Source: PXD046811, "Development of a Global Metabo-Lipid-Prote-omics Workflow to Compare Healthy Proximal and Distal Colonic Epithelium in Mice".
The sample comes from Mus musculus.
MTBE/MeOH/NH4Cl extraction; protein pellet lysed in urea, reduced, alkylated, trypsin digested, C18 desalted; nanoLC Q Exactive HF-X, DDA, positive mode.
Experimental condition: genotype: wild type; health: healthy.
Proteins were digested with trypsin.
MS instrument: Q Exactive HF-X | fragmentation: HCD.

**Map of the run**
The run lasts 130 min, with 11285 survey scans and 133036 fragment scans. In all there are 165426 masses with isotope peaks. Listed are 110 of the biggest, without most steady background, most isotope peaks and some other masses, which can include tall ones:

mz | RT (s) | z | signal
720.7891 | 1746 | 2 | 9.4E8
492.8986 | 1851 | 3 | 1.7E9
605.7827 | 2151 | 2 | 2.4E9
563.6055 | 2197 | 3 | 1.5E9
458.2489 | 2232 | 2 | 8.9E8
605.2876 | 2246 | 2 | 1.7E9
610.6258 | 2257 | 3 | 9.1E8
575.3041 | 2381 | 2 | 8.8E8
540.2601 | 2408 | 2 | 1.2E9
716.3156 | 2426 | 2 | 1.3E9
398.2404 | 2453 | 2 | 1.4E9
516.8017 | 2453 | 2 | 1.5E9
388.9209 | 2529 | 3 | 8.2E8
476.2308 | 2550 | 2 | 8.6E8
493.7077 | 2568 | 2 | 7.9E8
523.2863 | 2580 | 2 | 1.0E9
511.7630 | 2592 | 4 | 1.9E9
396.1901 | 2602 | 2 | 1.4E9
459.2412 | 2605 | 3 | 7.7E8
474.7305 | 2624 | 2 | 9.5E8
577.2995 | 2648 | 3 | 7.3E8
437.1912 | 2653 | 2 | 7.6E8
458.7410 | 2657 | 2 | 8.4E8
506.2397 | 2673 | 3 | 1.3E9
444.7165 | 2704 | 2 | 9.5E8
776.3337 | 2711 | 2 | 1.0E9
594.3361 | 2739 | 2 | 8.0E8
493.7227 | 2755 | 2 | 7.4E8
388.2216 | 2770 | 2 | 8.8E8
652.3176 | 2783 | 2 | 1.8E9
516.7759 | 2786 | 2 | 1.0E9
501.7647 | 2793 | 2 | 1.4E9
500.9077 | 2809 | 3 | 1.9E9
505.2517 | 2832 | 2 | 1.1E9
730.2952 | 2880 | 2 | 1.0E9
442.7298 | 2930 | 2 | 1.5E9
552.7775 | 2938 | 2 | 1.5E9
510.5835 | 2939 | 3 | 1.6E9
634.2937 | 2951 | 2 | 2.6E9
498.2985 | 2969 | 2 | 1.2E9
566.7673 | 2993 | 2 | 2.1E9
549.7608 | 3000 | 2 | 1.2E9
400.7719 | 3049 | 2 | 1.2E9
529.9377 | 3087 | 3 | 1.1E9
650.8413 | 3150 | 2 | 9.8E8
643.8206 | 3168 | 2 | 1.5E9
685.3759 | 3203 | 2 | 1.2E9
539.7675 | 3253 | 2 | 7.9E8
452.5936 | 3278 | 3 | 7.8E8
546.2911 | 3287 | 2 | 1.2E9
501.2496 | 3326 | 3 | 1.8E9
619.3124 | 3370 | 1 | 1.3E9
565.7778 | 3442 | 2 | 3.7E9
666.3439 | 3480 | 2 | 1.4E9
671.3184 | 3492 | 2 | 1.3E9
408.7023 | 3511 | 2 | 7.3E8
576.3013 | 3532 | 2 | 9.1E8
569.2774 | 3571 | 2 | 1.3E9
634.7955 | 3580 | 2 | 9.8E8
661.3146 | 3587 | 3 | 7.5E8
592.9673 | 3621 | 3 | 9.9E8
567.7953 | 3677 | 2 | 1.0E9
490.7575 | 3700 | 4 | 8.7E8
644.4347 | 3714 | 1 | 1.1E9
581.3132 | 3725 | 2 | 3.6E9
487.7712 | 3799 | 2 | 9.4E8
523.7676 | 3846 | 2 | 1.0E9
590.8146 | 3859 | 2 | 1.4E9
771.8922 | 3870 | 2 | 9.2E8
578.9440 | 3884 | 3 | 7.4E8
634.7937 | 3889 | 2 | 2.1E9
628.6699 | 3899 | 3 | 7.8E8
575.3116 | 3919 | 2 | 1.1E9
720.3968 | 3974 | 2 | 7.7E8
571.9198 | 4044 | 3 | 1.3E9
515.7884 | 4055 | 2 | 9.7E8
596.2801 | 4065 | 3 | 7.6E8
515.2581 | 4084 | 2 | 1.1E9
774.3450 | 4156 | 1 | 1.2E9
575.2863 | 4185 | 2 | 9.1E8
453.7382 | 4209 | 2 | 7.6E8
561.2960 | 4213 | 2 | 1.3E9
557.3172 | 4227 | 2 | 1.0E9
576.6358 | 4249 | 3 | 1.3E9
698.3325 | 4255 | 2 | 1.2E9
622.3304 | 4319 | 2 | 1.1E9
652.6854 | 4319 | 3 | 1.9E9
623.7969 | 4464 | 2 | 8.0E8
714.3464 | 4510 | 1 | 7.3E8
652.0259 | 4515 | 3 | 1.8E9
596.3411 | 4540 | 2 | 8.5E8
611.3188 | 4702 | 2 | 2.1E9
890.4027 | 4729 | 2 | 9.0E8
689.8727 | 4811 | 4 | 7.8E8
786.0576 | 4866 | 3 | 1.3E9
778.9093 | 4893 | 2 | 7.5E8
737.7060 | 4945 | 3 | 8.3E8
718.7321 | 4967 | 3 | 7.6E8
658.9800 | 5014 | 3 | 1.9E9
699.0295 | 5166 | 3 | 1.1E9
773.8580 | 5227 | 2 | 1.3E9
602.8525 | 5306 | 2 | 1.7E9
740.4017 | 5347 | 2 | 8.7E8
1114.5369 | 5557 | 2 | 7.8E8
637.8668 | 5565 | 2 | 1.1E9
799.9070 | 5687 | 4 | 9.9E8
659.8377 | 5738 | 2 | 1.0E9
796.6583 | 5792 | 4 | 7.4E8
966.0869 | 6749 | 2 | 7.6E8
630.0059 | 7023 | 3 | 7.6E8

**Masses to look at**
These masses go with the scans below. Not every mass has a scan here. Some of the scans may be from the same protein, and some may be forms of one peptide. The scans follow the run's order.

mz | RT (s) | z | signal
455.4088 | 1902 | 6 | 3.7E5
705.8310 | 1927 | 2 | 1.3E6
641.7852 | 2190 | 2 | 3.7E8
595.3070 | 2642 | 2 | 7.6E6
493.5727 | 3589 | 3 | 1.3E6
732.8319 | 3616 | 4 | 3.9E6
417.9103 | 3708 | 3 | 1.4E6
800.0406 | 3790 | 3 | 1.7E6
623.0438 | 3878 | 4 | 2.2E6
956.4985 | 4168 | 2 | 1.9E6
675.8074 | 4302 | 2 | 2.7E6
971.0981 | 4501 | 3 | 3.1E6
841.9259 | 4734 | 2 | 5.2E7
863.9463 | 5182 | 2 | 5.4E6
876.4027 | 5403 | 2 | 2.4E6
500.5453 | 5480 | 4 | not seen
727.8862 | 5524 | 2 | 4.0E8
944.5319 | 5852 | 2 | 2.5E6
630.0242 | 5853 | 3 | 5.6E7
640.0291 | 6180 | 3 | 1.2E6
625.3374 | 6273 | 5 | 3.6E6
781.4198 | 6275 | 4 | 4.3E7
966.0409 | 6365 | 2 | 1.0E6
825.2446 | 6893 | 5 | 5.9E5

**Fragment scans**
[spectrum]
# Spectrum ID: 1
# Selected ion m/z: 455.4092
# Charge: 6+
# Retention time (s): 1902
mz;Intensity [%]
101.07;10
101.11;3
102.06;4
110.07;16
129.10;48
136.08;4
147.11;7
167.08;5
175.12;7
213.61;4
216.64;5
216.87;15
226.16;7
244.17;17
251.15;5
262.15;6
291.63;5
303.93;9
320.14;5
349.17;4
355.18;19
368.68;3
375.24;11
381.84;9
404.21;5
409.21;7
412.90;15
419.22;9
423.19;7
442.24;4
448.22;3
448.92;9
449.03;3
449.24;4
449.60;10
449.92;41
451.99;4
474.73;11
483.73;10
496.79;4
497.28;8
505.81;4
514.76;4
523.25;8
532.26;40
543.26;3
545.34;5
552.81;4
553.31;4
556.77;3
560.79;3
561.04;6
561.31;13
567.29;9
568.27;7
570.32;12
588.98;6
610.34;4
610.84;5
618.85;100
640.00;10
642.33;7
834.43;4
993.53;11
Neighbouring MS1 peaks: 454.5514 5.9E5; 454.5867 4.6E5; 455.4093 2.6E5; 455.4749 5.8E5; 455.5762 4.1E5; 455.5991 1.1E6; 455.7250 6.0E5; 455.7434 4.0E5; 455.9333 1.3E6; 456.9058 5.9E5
What each peak is:
mz,ion
175.12,y_1
262.15,y_2
375.24,y_3
545.34,y_5
834.43,y_14^2+
588.98,y_15^3+
291.63,b_4^2+
320.14,b_5^2+
368.68,b_6^2+
640.00,b_16^3+
101.07,imm Q
101.11,imm K
110.07,imm H
136.08,imm Y
Candidate: RC(+57.02)HQGPVKPYQQGRPQHQGILSR [high]

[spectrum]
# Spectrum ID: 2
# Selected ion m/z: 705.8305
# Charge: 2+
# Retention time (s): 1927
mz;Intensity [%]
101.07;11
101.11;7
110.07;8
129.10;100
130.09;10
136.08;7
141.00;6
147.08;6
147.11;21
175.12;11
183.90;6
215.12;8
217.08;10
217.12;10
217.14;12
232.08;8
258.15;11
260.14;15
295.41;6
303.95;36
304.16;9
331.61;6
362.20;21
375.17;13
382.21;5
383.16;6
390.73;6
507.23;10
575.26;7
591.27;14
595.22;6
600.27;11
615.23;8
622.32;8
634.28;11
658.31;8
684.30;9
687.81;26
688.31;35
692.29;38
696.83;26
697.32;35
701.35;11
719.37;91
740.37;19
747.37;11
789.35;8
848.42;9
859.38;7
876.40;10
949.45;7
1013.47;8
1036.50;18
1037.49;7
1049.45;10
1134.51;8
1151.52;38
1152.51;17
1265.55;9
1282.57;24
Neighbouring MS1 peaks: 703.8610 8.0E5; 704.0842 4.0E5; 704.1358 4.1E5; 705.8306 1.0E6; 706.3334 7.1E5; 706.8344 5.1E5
What each peak is:
mz,ion
147.11,y_1
362.20,y_3
622.32,y_5
719.37,y_6
848.42,y_7
949.45,y_8
1036.50,y_9
1151.52,y_10
1282.57,y_11
260.14,b_2
375.17,b_3
692.29,b_6
789.35,b_7
1049.45,b_9
129.10,y_1-18
130.09,y_1-17
258.15,y_2-17
701.35,y_6-18
1134.51,y_10-17
1265.55,y_11-17
101.11,a_1
696.83,precursor-18^2+
697.32,precursor-17^2+
101.07,imm Q
136.08,imm Y
Candidate: KMDSTEPPYSQK [very high]

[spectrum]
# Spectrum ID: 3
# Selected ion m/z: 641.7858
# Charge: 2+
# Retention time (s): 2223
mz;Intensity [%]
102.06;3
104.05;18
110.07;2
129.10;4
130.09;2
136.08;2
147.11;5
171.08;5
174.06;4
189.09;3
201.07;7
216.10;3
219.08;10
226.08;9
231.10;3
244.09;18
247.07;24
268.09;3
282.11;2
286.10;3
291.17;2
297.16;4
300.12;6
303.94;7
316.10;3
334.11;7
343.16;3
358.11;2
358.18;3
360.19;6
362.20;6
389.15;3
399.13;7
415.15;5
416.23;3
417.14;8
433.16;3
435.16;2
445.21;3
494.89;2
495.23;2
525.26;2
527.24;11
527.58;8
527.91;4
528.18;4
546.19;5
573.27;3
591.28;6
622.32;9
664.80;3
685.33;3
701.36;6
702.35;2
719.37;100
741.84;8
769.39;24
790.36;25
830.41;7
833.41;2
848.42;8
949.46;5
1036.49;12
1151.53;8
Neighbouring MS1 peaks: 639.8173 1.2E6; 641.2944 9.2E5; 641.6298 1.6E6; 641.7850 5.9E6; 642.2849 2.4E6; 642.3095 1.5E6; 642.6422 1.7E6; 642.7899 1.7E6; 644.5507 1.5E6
Compared with scan 2, this peptide measures about 128.09 Da lighter. Recurring here: that scan's y_1, y_3, y_5, y_6, y_7, y_8, y_9 and y_10. Moved by the same mass: scan 2's b_3 to 247.07 (b_2 here).
What each peak is:
mz,ion
147.11,y_1
362.20,y_3
525.26,y_4
622.32,y_5
719.37,y_6
360.19,y_6^2+
848.42,y_7
949.46,y_8
1036.49,y_9
1151.53,y_10
247.07,b_2
334.11,b_3
435.16,b_4
129.10,y_1-18
130.09,y_1-17
701.36,y_6-18
702.35,y_6-17
830.41,y_7-18
316.10,b_3-18
417.14,b_4-18
546.19,b_5-18
219.08,a_2
171.08,int. ST-18
189.09,int. ST
216.10,int. SQ
231.10,int. TE
358.18,int. PPY
433.16,int. DSTE
445.21,int. PPYS
573.27,int. PPYSQ
102.06,imm E
104.05,imm M
136.08,imm Y
Candidate: MDSTEPPYSQK [very high]

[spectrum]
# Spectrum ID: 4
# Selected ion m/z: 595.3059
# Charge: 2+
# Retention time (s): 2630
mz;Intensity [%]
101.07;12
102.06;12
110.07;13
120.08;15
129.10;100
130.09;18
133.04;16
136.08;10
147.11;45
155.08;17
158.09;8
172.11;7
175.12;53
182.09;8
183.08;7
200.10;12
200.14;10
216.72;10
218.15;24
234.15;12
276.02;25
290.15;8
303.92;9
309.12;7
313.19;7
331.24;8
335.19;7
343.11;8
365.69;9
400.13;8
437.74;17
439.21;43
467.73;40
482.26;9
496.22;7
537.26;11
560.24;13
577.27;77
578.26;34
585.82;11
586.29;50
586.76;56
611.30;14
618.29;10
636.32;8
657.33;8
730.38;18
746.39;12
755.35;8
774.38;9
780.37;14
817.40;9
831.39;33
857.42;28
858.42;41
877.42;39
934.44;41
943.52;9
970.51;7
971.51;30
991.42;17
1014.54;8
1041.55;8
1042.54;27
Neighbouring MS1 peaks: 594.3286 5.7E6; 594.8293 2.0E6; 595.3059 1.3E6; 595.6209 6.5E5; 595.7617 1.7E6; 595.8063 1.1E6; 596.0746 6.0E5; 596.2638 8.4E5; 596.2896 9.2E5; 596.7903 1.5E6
What each peak is:
mz,ion
175.12,y_1
636.32,y_5
780.37,y_7
877.42,y_8
439.21,y_8^2+
934.44,y_9
467.73,y_9^2+
313.19,b_4
158.09,y_1-17
537.26,y_11-17^2+
129.10,a_2
586.29,precursor-18^2+
133.04,imm C(cam)
Candidate: VGVGPGSVC(+57.02)TTR [high]
Looks chimeric with: QAC(+57.02)GYEFTSK, charge 2, m/z 595.76; its peaks: y_1 147.11, b_2 200.10, y_2 234.15, y_3 335.19, y_4 482.26, y_5 611.30, y_7 831.39, y_8 991.42

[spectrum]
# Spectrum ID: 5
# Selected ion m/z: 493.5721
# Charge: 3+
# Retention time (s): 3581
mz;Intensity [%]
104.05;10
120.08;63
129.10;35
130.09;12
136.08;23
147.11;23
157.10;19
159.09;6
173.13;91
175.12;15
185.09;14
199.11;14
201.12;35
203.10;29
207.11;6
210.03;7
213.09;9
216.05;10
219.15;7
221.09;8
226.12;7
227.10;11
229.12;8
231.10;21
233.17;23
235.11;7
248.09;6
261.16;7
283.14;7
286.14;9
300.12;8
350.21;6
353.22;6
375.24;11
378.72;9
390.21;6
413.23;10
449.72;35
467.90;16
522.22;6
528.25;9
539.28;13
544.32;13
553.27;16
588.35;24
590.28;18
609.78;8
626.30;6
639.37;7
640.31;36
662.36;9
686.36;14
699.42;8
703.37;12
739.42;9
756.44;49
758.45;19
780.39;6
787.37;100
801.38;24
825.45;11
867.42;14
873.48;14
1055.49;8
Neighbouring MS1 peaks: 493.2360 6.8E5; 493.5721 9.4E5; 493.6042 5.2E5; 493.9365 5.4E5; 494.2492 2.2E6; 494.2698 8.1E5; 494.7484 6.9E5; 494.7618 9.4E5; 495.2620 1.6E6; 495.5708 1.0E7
What each peak is:
mz,ion
147.11,y_1
780.39,y_7
867.42,y_8
1055.49,y_10
528.25,y_10^2+
609.78,y_11^2+
261.16,b_2
129.10,y_1-18
130.09,y_1-17
233.17,a_2
104.05,imm M
120.08,imm F
136.08,imm Y
Candidate: LFYGMSSDTAMKK [high]
Looks chimeric with: IDGITIQAR, charge 2, m/z 493.79; its peaks: y_1 175.12, b_2 229.12, b_3 286.14, y_5 588.35, y_7 758.45, y_8 873.48

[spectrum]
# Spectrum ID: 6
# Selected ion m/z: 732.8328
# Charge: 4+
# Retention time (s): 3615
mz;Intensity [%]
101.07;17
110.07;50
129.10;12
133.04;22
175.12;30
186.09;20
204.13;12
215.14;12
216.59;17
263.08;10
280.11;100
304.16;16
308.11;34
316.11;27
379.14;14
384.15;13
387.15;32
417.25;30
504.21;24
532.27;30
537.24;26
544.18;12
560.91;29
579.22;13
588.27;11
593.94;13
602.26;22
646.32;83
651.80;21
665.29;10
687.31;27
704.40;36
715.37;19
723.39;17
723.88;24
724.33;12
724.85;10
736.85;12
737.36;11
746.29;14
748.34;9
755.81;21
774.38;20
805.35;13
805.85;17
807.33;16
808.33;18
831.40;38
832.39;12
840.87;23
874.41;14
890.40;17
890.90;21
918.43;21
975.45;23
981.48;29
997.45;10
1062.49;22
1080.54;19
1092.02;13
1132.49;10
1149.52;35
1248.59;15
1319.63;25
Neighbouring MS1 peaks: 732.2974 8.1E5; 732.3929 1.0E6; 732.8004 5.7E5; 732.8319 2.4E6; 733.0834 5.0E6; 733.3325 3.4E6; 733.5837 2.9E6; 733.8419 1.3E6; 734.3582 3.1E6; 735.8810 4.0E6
What each peak is:
mz,ion
175.12,y_1
304.16,y_2
417.25,y_3
532.27,y_4
646.32,y_5
774.38,y_6
831.40,y_7
918.43,y_8
975.45,y_9
1062.49,y_10
1149.52,y_11
1248.59,y_12
1319.63,y_13
1092.02,y_20^2+
874.41,y_24^3+
308.11,b_2
379.14,b_3
746.29,b_6
755.81,b_12^2+
504.21,b_12^3+
805.35,b_13^2+
537.24,b_13^3+
840.87,b_14^2+
560.91,b_14^3+
890.40,b_15^2+
593.94,b_15^3+
1132.49,y_11-17
651.80,y_13-17^2+
133.04,a_1
280.11,a_2
186.09,int. GQ
101.07,imm Q
110.07,imm H
805.85,b_13^2+ M+1
890.90,b_15^2+ M+1
Candidate: C(+57.02)FAETHPEC(+57.02)LQHVAVSSGSGQNDLER [very high]

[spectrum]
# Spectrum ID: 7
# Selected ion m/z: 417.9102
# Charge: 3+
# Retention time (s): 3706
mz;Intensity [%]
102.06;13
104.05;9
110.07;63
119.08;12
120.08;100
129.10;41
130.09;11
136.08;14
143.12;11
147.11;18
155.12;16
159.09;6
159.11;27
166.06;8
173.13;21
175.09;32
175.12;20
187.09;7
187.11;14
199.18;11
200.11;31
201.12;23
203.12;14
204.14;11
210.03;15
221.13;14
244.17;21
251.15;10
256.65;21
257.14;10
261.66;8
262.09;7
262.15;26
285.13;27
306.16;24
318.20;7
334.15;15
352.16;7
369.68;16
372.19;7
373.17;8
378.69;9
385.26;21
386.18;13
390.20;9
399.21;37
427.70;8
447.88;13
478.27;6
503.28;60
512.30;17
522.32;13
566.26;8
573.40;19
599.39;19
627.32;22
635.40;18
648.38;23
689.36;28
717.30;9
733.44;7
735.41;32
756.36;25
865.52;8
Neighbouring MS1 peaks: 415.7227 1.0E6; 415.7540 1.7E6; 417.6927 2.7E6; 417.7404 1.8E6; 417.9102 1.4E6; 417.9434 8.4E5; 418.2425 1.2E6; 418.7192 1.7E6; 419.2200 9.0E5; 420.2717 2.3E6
What each peak is:
mz,ion
147.11,y_1
865.52,y_7
129.10,y_1-18
130.09,y_1-17
203.12,a_2
104.05,imm M
136.08,imm Y
Candidate: VMGVNSYILKK [low]

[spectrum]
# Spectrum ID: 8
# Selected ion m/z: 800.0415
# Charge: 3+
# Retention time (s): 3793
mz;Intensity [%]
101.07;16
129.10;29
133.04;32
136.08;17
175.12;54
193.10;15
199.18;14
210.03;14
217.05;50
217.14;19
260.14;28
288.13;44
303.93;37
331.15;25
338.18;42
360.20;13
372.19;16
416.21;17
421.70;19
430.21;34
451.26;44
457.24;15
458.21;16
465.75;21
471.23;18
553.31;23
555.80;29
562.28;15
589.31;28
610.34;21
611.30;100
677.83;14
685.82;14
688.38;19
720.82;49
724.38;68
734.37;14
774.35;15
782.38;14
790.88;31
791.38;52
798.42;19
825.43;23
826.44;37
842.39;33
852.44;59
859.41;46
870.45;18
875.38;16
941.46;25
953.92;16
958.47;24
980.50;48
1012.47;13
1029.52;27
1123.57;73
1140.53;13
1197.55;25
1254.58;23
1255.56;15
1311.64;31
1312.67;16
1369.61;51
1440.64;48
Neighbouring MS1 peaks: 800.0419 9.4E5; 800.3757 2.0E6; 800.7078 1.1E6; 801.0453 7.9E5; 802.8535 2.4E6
What each peak is:
mz,ion
175.12,y_1
338.18,y_2
451.26,y_3
611.30,y_4
724.38,y_5
852.44,y_6
980.50,y_7
1140.53,y_8
1197.55,y_9
1254.58,y_10
1369.61,y_11
1440.64,y_12
720.82,y_12^2+
859.41,b_8
430.21,b_8^2+
958.47,b_9
1029.52,b_10
610.34,b_6-18
842.39,b_8-17
421.70,b_8-17^2+
941.46,b_9-17
471.23,b_9-17^2+
101.07,a_1
331.15,int. VC(+57.02)A
133.04,imm C(cam)
136.08,imm Y
Candidate: QKGTNVC(+57.02)AVAN(+0.98)GGC(+57.02)QQLC(+57.02)LYR [high]

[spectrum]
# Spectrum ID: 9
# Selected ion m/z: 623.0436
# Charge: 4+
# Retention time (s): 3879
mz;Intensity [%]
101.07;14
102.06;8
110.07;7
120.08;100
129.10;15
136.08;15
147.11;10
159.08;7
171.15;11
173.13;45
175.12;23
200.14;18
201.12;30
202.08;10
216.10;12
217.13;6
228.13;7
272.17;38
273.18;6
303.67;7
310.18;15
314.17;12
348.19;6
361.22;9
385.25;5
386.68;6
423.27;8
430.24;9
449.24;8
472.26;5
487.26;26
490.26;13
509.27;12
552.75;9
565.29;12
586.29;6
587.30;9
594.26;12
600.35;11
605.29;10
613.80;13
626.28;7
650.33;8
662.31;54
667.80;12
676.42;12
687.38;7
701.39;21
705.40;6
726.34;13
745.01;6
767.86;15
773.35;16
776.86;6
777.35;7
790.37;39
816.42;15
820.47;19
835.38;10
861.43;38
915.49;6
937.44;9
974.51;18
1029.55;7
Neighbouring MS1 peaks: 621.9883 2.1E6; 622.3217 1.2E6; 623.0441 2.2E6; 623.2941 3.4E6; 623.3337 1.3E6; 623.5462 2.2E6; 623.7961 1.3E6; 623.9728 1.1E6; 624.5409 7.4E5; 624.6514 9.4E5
What each peak is:
mz,ion
175.12,y_1
361.22,y_3
490.26,y_4
605.29,y_5
662.31,y_6
790.37,y_7
937.44,y_8
201.12,b_2
348.19,b_3
726.34,b_13^2+
776.86,b_14^2+
773.35,y_7-17
386.68,y_7-18^2+
767.86,b_14-18^2+
173.13,a_2
159.08,int. SA
101.07,imm Q
102.06,imm E
110.07,imm H
120.08,imm F
136.08,imm Y
Candidate: SLFPGHPHSAYEQTFQGDESVR [high]

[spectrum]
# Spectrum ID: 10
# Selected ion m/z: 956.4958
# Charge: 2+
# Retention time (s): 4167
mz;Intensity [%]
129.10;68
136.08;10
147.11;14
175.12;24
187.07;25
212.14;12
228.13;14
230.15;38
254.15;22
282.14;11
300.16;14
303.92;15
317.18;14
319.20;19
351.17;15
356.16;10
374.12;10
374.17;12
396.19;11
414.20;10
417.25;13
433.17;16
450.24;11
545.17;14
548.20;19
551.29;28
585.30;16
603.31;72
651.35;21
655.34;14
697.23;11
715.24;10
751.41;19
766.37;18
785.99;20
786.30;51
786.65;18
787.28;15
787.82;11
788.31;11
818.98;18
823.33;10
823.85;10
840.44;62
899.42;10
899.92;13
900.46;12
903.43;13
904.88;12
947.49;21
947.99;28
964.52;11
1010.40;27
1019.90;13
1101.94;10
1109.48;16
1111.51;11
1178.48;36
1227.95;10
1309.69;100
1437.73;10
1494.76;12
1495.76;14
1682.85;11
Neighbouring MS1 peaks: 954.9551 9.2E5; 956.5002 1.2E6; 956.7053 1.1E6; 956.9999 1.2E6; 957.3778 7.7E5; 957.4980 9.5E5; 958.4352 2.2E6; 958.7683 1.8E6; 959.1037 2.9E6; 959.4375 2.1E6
What each peak is:
mz,ion
147.11,y_1
319.20,y_3
450.24,y_4
551.29,y_5
751.41,y_7
964.52,y_9
1309.69,y_12
655.34,y_12^2+
1437.73,y_14
1494.76,y_15
1682.85,y_17
230.15,b_2
317.18,b_3
603.31,b_7
129.10,y_1-18
212.14,b_2-18
300.16,b_3-17
585.30,b_7-18
947.49,precursor-18^2+
947.99,precursor-17^2+
1495.76,y_15 M+1
Candidate: TKSTGGAPTFNVTVTMTAK [very high]

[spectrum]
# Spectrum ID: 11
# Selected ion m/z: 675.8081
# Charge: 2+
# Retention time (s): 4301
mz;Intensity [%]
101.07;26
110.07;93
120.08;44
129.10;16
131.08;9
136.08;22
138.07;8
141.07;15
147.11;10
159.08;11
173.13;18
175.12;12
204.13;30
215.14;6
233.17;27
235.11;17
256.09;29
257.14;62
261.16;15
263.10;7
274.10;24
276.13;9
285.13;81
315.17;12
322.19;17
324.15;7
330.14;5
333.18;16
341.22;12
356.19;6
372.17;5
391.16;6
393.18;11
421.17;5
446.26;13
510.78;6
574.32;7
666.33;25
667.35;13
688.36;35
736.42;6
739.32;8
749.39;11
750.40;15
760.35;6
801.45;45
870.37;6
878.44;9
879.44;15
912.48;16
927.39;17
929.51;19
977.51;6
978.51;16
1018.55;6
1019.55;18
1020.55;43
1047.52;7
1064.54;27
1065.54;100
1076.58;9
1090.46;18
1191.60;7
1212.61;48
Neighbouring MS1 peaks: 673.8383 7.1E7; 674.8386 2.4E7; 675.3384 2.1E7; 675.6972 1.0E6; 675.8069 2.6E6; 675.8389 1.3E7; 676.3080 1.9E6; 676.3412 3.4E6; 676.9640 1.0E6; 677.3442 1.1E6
Against scan 5, this peptide measures about 128.09 Da lighter. The peaks in common include that scan's b_2 and y_1. Shifted by that mass: that scan's y_8 to 739.32 (y_7 here), y_10 to 927.39 (y_9 here).
What each peak is:
mz,ion
147.11,y_1
739.32,y_7
870.37,y_8
927.39,y_9
1090.46,y_10
261.16,b_2
129.10,y_1-18
233.17,a_2
120.08,imm F
136.08,imm Y
Candidate: LFYGMSSDTAMK [high]
Looks chimeric with: HFSVEGQLEFR, charge 2, m/z 674.84; its peaks: y_1 175.12, b_2 285.13, y_2 322.19, b_3 372.17, y_6 749.39, y_7 878.44, y_8 977.51, y_9 1064.54

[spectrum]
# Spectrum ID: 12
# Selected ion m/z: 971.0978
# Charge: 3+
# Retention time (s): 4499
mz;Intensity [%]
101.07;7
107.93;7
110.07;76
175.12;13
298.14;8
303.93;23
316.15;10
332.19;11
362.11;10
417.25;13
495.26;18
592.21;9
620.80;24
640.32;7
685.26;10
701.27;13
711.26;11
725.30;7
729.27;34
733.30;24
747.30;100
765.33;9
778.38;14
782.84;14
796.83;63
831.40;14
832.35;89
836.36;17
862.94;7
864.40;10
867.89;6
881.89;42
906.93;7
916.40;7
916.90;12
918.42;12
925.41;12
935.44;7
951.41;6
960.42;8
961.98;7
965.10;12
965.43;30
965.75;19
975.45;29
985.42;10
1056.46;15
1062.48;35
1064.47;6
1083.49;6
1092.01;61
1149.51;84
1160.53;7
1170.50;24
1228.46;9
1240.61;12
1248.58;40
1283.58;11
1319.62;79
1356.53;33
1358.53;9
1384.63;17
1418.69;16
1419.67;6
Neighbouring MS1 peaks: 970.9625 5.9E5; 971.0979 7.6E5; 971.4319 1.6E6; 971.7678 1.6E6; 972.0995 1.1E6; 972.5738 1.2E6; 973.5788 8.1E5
Relative to scan 6, this peptide measures about 17.03 Da lighter. Recurring here: that scan's y_7, y_8, y_9, y_10, y_11, y_12, y_13 and y_20^2+. Moved by the same mass, divided by the ion's charge: that scan's b_3 to 362.11, b_6 to 729.27, b_12^2+ to 747.30, b_13^2+ to 796.83, b_14^2+ to 832.35.
What each peak is:
mz,ion
175.12,y_1
417.25,y_3
831.40,y_7
918.42,y_8
975.45,y_9
1062.48,y_10
1149.51,y_11
1248.58,y_12
1319.62,y_13
1418.69,y_14
778.38,y_15^2+
1092.01,y_20^2+
1160.53,y_21^2+
1384.63,y_25^2+
362.11,b_3
592.21,b_5
729.27,b_6
1356.53,b_11
747.30,b_12^2+
796.83,b_13^2+
832.35,b_14^2+
881.89,b_15^2+
925.41,b_16^2+
1083.49,y_20-17^2+
711.26,b_6-18
916.40,b_16-18^2+
960.42,b_17-17^2+
701.27,a_6
965.10,precursor-18^3+
765.33,int. PEC(+57.02)LQH
101.07,imm Q
110.07,imm H
916.90,b_16-18^2+ M+1
965.43,precursor-18^3+ M+1
Candidate: C(+39.99)FAETHPEC(+57.02)LQHVAVSSGSGQNDLER [high]

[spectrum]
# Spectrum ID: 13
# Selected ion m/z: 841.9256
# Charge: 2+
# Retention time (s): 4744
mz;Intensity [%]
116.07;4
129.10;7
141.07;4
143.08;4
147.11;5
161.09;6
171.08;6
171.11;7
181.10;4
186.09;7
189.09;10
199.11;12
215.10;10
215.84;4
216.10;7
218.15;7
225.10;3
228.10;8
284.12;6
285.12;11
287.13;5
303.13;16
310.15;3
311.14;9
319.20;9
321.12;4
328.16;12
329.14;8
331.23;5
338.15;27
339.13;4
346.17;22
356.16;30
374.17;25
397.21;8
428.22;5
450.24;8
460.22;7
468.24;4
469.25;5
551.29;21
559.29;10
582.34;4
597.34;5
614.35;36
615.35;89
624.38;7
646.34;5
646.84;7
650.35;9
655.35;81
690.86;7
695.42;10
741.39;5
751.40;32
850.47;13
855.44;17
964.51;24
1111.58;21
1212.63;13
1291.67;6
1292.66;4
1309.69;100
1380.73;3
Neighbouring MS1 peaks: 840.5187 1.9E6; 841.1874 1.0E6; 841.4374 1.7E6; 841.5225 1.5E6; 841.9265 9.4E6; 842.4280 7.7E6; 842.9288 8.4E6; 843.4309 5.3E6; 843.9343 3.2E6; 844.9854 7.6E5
Compared with scan 10, this peptide measures about 229.14 Da lighter. Recurring here: scan 10's y_1, y_3, y_4, y_5, y_7, y_9, y_12 and y_12^2+. Moved by the same mass: scan 10's b_7 to 374.17 (b_5 here).
What each peak is:
mz,ion
147.11,y_1
218.15,y_2
319.20,y_3
450.24,y_4
551.29,y_5
650.35,y_6
751.40,y_7
850.47,y_8
964.51,y_9
1111.58,y_10
1212.63,y_11
1309.69,y_12
655.35,y_12^2+
1380.73,y_13
690.86,y_13^2+
189.09,b_2
303.13,b_4
374.17,b_5
129.10,y_1-18
1291.67,y_12-18
1292.66,y_12-17
646.34,y_12-18^2+
646.84,y_12-17^2+
171.08,b_2-18
228.10,b_3-18
285.12,b_4-18
356.16,b_5-18
161.09,a_2
346.17,a_5
171.11,int. PT-28
181.10,int. PT-18
186.09,int. GGA
199.11,int. PT
216.10,int. TGG
287.13,int. TGGA
460.22,int. PTFN
559.29,int. PTFNV
Candidate: STGGAPTFNVTVTMTAK [very high]

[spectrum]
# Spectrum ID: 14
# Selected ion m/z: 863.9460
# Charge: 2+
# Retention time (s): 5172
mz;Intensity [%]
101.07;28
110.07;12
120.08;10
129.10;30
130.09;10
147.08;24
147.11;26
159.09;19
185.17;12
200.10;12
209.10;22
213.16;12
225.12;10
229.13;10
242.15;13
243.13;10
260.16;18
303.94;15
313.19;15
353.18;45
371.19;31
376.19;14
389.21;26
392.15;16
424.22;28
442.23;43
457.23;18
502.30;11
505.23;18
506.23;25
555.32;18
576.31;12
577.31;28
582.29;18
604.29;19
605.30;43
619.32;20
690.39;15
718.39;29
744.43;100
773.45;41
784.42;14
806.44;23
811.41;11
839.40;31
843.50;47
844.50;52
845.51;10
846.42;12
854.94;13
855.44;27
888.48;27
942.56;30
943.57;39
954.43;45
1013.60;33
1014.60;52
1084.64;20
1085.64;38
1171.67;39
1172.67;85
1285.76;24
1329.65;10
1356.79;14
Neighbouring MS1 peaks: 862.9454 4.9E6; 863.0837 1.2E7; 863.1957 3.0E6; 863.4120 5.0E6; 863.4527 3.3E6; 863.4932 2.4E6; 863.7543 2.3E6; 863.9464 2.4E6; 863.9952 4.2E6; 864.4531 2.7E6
What each peak is:
mz,ion
147.11,y_1
389.21,y_4
502.30,y_5
773.45,y_8
888.48,y_9
806.44,y_15^2+
839.40,b_7
954.43,b_8
506.23,b_9^2+
129.10,y_1-18
130.09,y_1-17
604.29,b_11-18^2+
811.41,a_7
854.94,precursor-18^2+
855.44,precursor-17^2+
101.07,imm Q
120.08,imm F
Candidate: DRSSFFVN(+0.98)GLTLGGQK [moderate]

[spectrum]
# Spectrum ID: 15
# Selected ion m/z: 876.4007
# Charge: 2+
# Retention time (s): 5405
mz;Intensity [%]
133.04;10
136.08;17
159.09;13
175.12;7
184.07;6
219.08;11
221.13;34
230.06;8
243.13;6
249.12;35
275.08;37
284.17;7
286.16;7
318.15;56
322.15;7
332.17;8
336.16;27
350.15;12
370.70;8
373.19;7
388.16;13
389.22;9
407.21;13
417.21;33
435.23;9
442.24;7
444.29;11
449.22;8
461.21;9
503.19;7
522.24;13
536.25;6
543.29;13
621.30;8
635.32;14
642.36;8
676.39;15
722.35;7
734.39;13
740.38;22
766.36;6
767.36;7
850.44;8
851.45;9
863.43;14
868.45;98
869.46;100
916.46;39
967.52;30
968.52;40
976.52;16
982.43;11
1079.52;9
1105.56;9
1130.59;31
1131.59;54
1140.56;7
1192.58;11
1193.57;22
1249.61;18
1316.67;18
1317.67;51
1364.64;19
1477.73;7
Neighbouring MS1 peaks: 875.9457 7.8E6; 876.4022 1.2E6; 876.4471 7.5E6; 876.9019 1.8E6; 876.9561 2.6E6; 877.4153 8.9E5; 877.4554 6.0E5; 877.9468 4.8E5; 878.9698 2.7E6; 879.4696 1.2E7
What each peak is:
mz,ion
175.12,y_1
407.21,y_3
522.24,y_4
635.32,y_5
734.39,y_6
863.43,y_7
976.52,y_8
1105.56,y_9
1249.61,y_11
1364.64,y_12
1477.73,y_13
275.08,b_2
388.16,b_3
503.19,b_4
133.04,a_1
Candidate: C(+57.02)NLDGSELEVIDTMR [very high]
Looks chimeric with: TFSVWYVPEVTGTHK, charge 2, m/z 875.95; its peaks: b_2 249.12, b_3 336.16, b_4 435.23, y_5 543.29, b_5 621.30, y_6 642.36, y_8 868.45, y_9 967.52, y_10 1130.59, y_11 1316.67

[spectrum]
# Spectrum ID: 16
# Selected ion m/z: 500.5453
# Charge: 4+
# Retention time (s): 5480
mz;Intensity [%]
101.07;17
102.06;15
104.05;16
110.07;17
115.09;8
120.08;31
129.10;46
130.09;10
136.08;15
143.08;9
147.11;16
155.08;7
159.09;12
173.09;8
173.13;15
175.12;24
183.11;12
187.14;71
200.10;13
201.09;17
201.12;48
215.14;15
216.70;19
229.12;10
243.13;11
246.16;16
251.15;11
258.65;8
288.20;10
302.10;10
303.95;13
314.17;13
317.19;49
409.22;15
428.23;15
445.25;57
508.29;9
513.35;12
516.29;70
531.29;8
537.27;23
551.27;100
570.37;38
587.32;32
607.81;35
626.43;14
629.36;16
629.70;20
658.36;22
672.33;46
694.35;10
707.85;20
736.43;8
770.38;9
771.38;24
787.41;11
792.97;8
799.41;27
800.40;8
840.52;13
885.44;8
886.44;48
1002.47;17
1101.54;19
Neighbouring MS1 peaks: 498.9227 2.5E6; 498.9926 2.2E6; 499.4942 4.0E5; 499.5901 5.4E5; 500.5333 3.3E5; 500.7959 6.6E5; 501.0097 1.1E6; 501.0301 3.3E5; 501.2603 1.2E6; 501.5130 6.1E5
What each peak is:
mz,ion
147.11,y_1
513.35,y_4
626.43,y_5
840.52,y_7
629.36,y_16^3+
229.12,b_2
129.10,y_1-18
130.09,y_1-17
201.12,a_2
120.08,imm F
629.70,y_16^3+ M+1
Candidate: IDADLKLDFKDVLLRPK [high]
Looks chimeric with: LHEDHLEQVLEAAAQAAR, charge 4, m/z 501.01; its peaks: y_1 175.12, y_2 246.16, b_2 251.15, y_3 317.19, y_4 445.25, y_5 516.29, y_6 587.32, y_7 658.36, y_8 787.41, b_8 1002.47

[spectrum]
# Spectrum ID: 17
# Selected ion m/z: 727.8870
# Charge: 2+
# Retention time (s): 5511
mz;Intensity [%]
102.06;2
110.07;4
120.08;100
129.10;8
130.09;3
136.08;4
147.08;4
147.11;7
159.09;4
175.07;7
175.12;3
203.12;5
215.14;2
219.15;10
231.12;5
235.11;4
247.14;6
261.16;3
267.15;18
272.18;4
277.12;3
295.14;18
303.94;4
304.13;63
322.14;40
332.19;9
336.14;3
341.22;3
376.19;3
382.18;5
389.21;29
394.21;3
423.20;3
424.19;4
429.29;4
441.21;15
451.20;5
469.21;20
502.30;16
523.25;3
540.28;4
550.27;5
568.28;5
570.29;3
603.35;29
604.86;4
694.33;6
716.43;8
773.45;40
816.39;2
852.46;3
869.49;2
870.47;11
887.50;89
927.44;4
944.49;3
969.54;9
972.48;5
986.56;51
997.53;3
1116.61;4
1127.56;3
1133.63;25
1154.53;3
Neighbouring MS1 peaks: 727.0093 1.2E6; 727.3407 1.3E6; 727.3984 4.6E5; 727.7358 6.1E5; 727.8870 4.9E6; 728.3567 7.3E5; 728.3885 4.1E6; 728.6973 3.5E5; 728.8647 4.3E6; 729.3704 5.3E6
What each peak is:
mz,ion
147.11,y_1
332.19,y_3
389.21,y_4
502.30,y_5
603.35,y_6
716.43,y_7
773.45,y_8
887.50,y_9
986.56,y_10
1133.63,y_11
175.07,b_2
322.14,b_3
469.21,b_4
568.28,b_5
129.10,y_1-18
130.09,y_1-17
869.49,y_9-18
870.47,y_9-17
969.54,y_10-17
1116.61,y_11-17
304.13,b_3-18
451.20,b_4-18
550.27,b_5-18
147.08,a_2
441.21,a_4
540.28,a_5
215.14,int. LT
219.15,int. FV-28
235.11,int. SF
247.14,int. FV
267.15,int. FF-28
295.14,int. FF
382.18,int. SFF
394.21,int. FFV
120.08,imm F
Candidate: SSFFVNGLTLGGQK [very high]

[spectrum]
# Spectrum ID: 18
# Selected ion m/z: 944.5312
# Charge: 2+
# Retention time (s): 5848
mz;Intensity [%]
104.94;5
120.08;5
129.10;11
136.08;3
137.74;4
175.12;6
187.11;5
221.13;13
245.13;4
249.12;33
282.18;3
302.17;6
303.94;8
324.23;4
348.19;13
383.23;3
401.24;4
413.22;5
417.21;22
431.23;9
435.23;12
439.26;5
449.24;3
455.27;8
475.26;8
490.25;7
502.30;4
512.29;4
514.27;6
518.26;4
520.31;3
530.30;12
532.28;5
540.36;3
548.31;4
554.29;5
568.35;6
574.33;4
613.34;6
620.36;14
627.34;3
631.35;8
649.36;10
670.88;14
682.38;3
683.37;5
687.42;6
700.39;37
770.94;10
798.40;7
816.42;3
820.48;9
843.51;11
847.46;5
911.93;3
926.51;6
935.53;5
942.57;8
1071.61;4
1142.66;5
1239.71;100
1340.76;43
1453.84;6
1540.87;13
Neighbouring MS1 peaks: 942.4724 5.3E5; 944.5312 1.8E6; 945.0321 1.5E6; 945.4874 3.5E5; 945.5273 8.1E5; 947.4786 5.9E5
What each peak is:
mz,ion
175.12,y_1
475.26,y_4
574.33,y_5
687.42,y_6
843.51,y_8
942.57,y_9
1071.61,y_10
1142.66,y_11
1239.71,y_12
620.36,y_12^2+
1340.76,y_13
670.88,y_13^2+
1453.84,y_14
1540.87,y_15
770.94,y_15^2+
820.48,y_16^2+
249.12,b_2
348.19,b_3
435.23,b_4
548.31,b_5
649.36,b_6
417.21,b_4-18
530.30,b_5-18
631.35,b_6-18
221.13,a_2
520.31,a_5
935.53,precursor-18^2+
187.11,int. VS
302.17,int. SIT
383.23,int. ITPA
401.24,int. VSIT
120.08,imm F
Candidate: TFVSITPAEVGVLVGKDR [very high]

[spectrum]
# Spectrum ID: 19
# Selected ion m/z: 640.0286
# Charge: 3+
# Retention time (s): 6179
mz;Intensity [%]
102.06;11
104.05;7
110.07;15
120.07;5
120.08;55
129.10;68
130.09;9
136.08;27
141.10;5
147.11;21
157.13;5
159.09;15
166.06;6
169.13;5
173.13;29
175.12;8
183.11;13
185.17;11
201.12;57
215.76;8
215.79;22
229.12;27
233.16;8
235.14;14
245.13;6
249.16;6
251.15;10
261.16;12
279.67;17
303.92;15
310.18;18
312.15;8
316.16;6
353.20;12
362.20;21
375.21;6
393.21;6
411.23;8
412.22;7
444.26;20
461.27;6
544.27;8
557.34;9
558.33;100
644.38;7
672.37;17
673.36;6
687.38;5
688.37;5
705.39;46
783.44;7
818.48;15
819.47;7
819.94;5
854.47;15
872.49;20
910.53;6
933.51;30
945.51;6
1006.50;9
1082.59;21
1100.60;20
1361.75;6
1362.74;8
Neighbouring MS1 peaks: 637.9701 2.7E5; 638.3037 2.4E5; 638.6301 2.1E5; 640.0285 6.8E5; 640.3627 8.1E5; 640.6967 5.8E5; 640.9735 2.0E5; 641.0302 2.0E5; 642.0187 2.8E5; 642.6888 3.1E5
What each peak is:
mz,ion
147.11,y_1
261.16,y_2
362.20,y_3
461.27,y_4
558.33,y_5
279.67,y_5^2+
705.39,y_6
353.20,y_6^2+
818.48,y_7
933.51,y_8
1361.75,y_12
229.12,b_2
872.49,b_8
1100.60,b_10
129.10,y_1-18
130.09,y_1-17
687.38,y_6-18
688.37,y_6-17
312.15,b_3-18
411.23,b_4-18
783.44,b_7-18
854.47,b_8-18
1082.59,b_10-18
672.37,b_12-17^2+
102.06,a_1
201.12,a_2
245.13,int. PF
316.16,int. PFA
412.22,int. PVTN
444.26,int. KPFA
120.08,imm F
Candidate: EVTVKPFAIDIFPVTNK [very high]

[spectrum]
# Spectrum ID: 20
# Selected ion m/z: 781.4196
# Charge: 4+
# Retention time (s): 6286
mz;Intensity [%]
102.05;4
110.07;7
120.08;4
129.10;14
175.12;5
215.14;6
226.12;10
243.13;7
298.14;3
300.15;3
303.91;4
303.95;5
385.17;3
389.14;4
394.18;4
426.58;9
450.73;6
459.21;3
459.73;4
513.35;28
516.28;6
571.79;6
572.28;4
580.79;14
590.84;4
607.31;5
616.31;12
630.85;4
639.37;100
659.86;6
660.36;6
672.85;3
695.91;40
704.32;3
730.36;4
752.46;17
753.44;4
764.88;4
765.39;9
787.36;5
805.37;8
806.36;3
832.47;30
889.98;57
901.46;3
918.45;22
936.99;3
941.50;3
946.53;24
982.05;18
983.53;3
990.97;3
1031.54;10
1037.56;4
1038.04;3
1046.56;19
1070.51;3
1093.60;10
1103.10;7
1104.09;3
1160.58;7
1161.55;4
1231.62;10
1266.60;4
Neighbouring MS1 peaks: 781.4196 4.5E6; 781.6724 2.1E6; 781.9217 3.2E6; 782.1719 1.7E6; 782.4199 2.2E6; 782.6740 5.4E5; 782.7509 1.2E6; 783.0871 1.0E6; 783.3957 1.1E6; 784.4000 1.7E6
What each peak is:
mz,ion
175.12,y_1
513.35,y_4
590.84,y_10^2+
639.37,y_11^2+
426.58,y_11^3+
695.91,y_12^2+
752.46,y_13^2+
832.47,y_14^2+
889.98,y_15^2+
946.53,y_16^2+
982.05,y_17^2+
1046.56,y_18^2+
1103.10,y_19^2+
941.50,y_26^3+
459.21,b_5
704.32,b_8
805.37,b_9
918.45,b_10
459.73,b_10^2+
1031.54,b_11
516.28,b_11^2+
1160.58,b_12
580.79,b_12^2+
1231.62,b_13
616.31,b_13^2+
672.85,b_14^2+
730.36,b_15^2+
983.53,b_28^3+
630.85,y_11-17^2+
1037.56,y_18-18^2+
226.12,b_2-18
787.36,b_9-18
394.18,b_9-18^2+
450.73,b_10-18^2+
571.79,b_12-18^2+
572.28,b_12-17^2+
607.31,b_13-18^2+
215.14,int. TL
243.13,int. LE
300.15,int. ALD
102.05,imm E
Candidate: KDGSASGTTLLEALDC(+57.02)ILPPTRPTDKPLR [very high]

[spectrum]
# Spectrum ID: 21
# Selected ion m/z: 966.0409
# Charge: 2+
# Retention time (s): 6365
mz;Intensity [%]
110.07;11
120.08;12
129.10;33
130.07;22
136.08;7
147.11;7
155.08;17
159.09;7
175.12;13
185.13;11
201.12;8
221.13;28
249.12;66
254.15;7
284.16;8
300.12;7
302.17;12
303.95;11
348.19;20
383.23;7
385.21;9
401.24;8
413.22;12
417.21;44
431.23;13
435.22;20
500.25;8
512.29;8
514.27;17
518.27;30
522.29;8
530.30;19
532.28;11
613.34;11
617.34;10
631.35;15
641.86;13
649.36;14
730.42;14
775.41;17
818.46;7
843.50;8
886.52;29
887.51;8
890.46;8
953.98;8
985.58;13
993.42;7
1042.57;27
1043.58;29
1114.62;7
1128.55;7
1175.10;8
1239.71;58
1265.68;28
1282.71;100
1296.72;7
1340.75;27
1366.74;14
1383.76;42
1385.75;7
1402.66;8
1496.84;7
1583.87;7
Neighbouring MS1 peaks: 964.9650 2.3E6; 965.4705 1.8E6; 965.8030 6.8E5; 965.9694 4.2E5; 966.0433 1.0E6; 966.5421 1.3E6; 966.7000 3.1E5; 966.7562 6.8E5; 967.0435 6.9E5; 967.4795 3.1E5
Relative to scan 18, the neutral mass is about 43.02 Da heavier. The peaks in common include scan 18's b_2, b_3, b_4, b_6 and y_1. Moved by the same mass: scan 18's y_5 to 617.34, y_6 to 730.42, y_8 to 886.52, y_9 to 985.58, y_10 to 1114.62.
What each peak is:
mz,ion
175.12,y_1
518.27,y_4
617.34,y_5
730.42,y_6
886.52,y_8
985.58,y_9
1114.62,y_10
1282.71,y_12
641.86,y_12^2+
1383.76,y_13
1496.84,y_14
1583.87,y_15
249.12,b_2
348.19,b_3
435.22,b_4
649.36,b_6
1265.68,y_12-17
1366.74,y_13-17
417.21,b_4-18
530.30,b_5-18
631.35,b_6-18
1296.72,b_13-18
221.13,a_2
201.12,int. SI
284.16,int. SIT-18
302.17,int. SIT
383.23,int. ITPA
385.21,int. EVGV
401.24,int. VSIT
120.08,imm F
Candidate: TFVSITPAEVGVLVGK(+43.01)DR [high]

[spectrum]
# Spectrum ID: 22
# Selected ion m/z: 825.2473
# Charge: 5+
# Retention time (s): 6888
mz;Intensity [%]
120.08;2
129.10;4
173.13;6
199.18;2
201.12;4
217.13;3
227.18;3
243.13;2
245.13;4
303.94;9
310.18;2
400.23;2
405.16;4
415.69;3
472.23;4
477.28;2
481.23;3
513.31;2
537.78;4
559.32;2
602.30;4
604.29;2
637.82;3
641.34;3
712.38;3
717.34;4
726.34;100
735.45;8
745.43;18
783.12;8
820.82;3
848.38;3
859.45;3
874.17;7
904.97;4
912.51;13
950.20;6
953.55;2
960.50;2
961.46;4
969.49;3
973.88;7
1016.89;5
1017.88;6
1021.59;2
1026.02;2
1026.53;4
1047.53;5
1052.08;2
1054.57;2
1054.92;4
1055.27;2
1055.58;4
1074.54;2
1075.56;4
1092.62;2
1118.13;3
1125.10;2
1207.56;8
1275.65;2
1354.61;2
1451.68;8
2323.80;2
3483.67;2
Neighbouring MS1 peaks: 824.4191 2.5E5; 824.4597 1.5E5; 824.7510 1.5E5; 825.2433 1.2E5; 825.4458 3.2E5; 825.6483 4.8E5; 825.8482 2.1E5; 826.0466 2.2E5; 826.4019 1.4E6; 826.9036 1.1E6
What each peak is: no assignments
Candidate: no confident match

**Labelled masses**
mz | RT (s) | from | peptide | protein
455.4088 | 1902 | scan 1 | RC(+57.02)HQGPVKPYQQGRPQHQGILSR | Nup153
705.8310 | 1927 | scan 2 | KMDSTEPPYSQK | Eef1a1
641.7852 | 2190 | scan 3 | MDSTEPPYSQK | Eef1a1
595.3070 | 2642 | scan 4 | VGVGPGSVC(+57.02)TTR | Gmpr
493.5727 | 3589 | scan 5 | LFYGMSSDTAMKK | Gmpr
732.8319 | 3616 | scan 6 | C(+57.02)FAETHPEC(+57.02)LQHVAVSSGSGQNDLER | Gmpr
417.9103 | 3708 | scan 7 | VMGVNSYILKK (uncertain) | Uqcc1, if the peptide is right
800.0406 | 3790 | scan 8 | QKGTNVC(+57.02)AVAN(+0.98)GGC(+57.02)QQLC(+57.02)LYR | Lrp1
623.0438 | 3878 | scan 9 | SLFPGHPHSAYEQTFQGDESVR | Lrp1
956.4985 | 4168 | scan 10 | TKSTGGAPTFNVTVTMTAK | Pfn1
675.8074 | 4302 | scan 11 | LFYGMSSDTAMK | Gmpr
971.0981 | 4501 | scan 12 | C(+39.99)FAETHPEC(+57.02)LQHVAVSSGSGQNDLER | Gmpr
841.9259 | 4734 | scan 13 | STGGAPTFNVTVTMTAK | Pfn1
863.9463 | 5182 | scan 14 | DRSSFFVN(+0.98)GLTLGGQK (uncertain) | Pfn1, if the peptide is right
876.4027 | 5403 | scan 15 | C(+57.02)NLDGSELEVIDTMR | Lrp1
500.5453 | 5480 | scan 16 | IDADLKLDFKDVLLRPK | Gmpr
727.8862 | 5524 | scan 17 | SSFFVNGLTLGGQK | Pfn1
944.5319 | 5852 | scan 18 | TFVSITPAEVGVLVGKDR | Pfn1
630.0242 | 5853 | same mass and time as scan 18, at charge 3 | TFVSITPAEVGVLVGKDR | Pfn1
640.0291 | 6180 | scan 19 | EVTVKPFAIDIFPVTNK | Sumf2
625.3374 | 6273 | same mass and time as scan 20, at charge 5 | KDGSASGTTLLEALDC(+57.02)ILPPTRPTDKPLR | Eef1a1
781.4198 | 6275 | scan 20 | KDGSASGTTLLEALDC(+57.02)ILPPTRPTDKPLR | Eef1a1
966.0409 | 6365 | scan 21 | TFVSITPAEVGVLVGK(+43.01)DR | Pfn1
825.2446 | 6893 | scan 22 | unknown | -

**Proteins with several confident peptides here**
- Scans 2, 3 and 20: 3 peptides of Elongation factor 1-alpha 1 (Eef1a1, P10126). These scans cover residues 154-165 and 219-247 of its 462 residues.
- Scans 4, 5, 6, 11, 12 and 16: 5 peptides of GMP reductase 1 (Gmpr, Q9DCZ1). These scans cover residues 4-20, 87-112, 178-189 and 265-277 of its 345 residues.
- Scans 8, 9 and 15: 3 peptides of Prolow-density lipoprotein receptor-related protein 1 (Lrp1, Q91ZX7). These scans cover residues 1770-1784, 2154-2174 and 3881-3902 of its 4545 residues.
- Scans 10, 13, 17, 18 and 21: 4 peptides of Profilin-1 (Pfn1, P62962). These scans cover residues 39-70 and 90-108 of its 140 residues. Scan 14 may belong here too.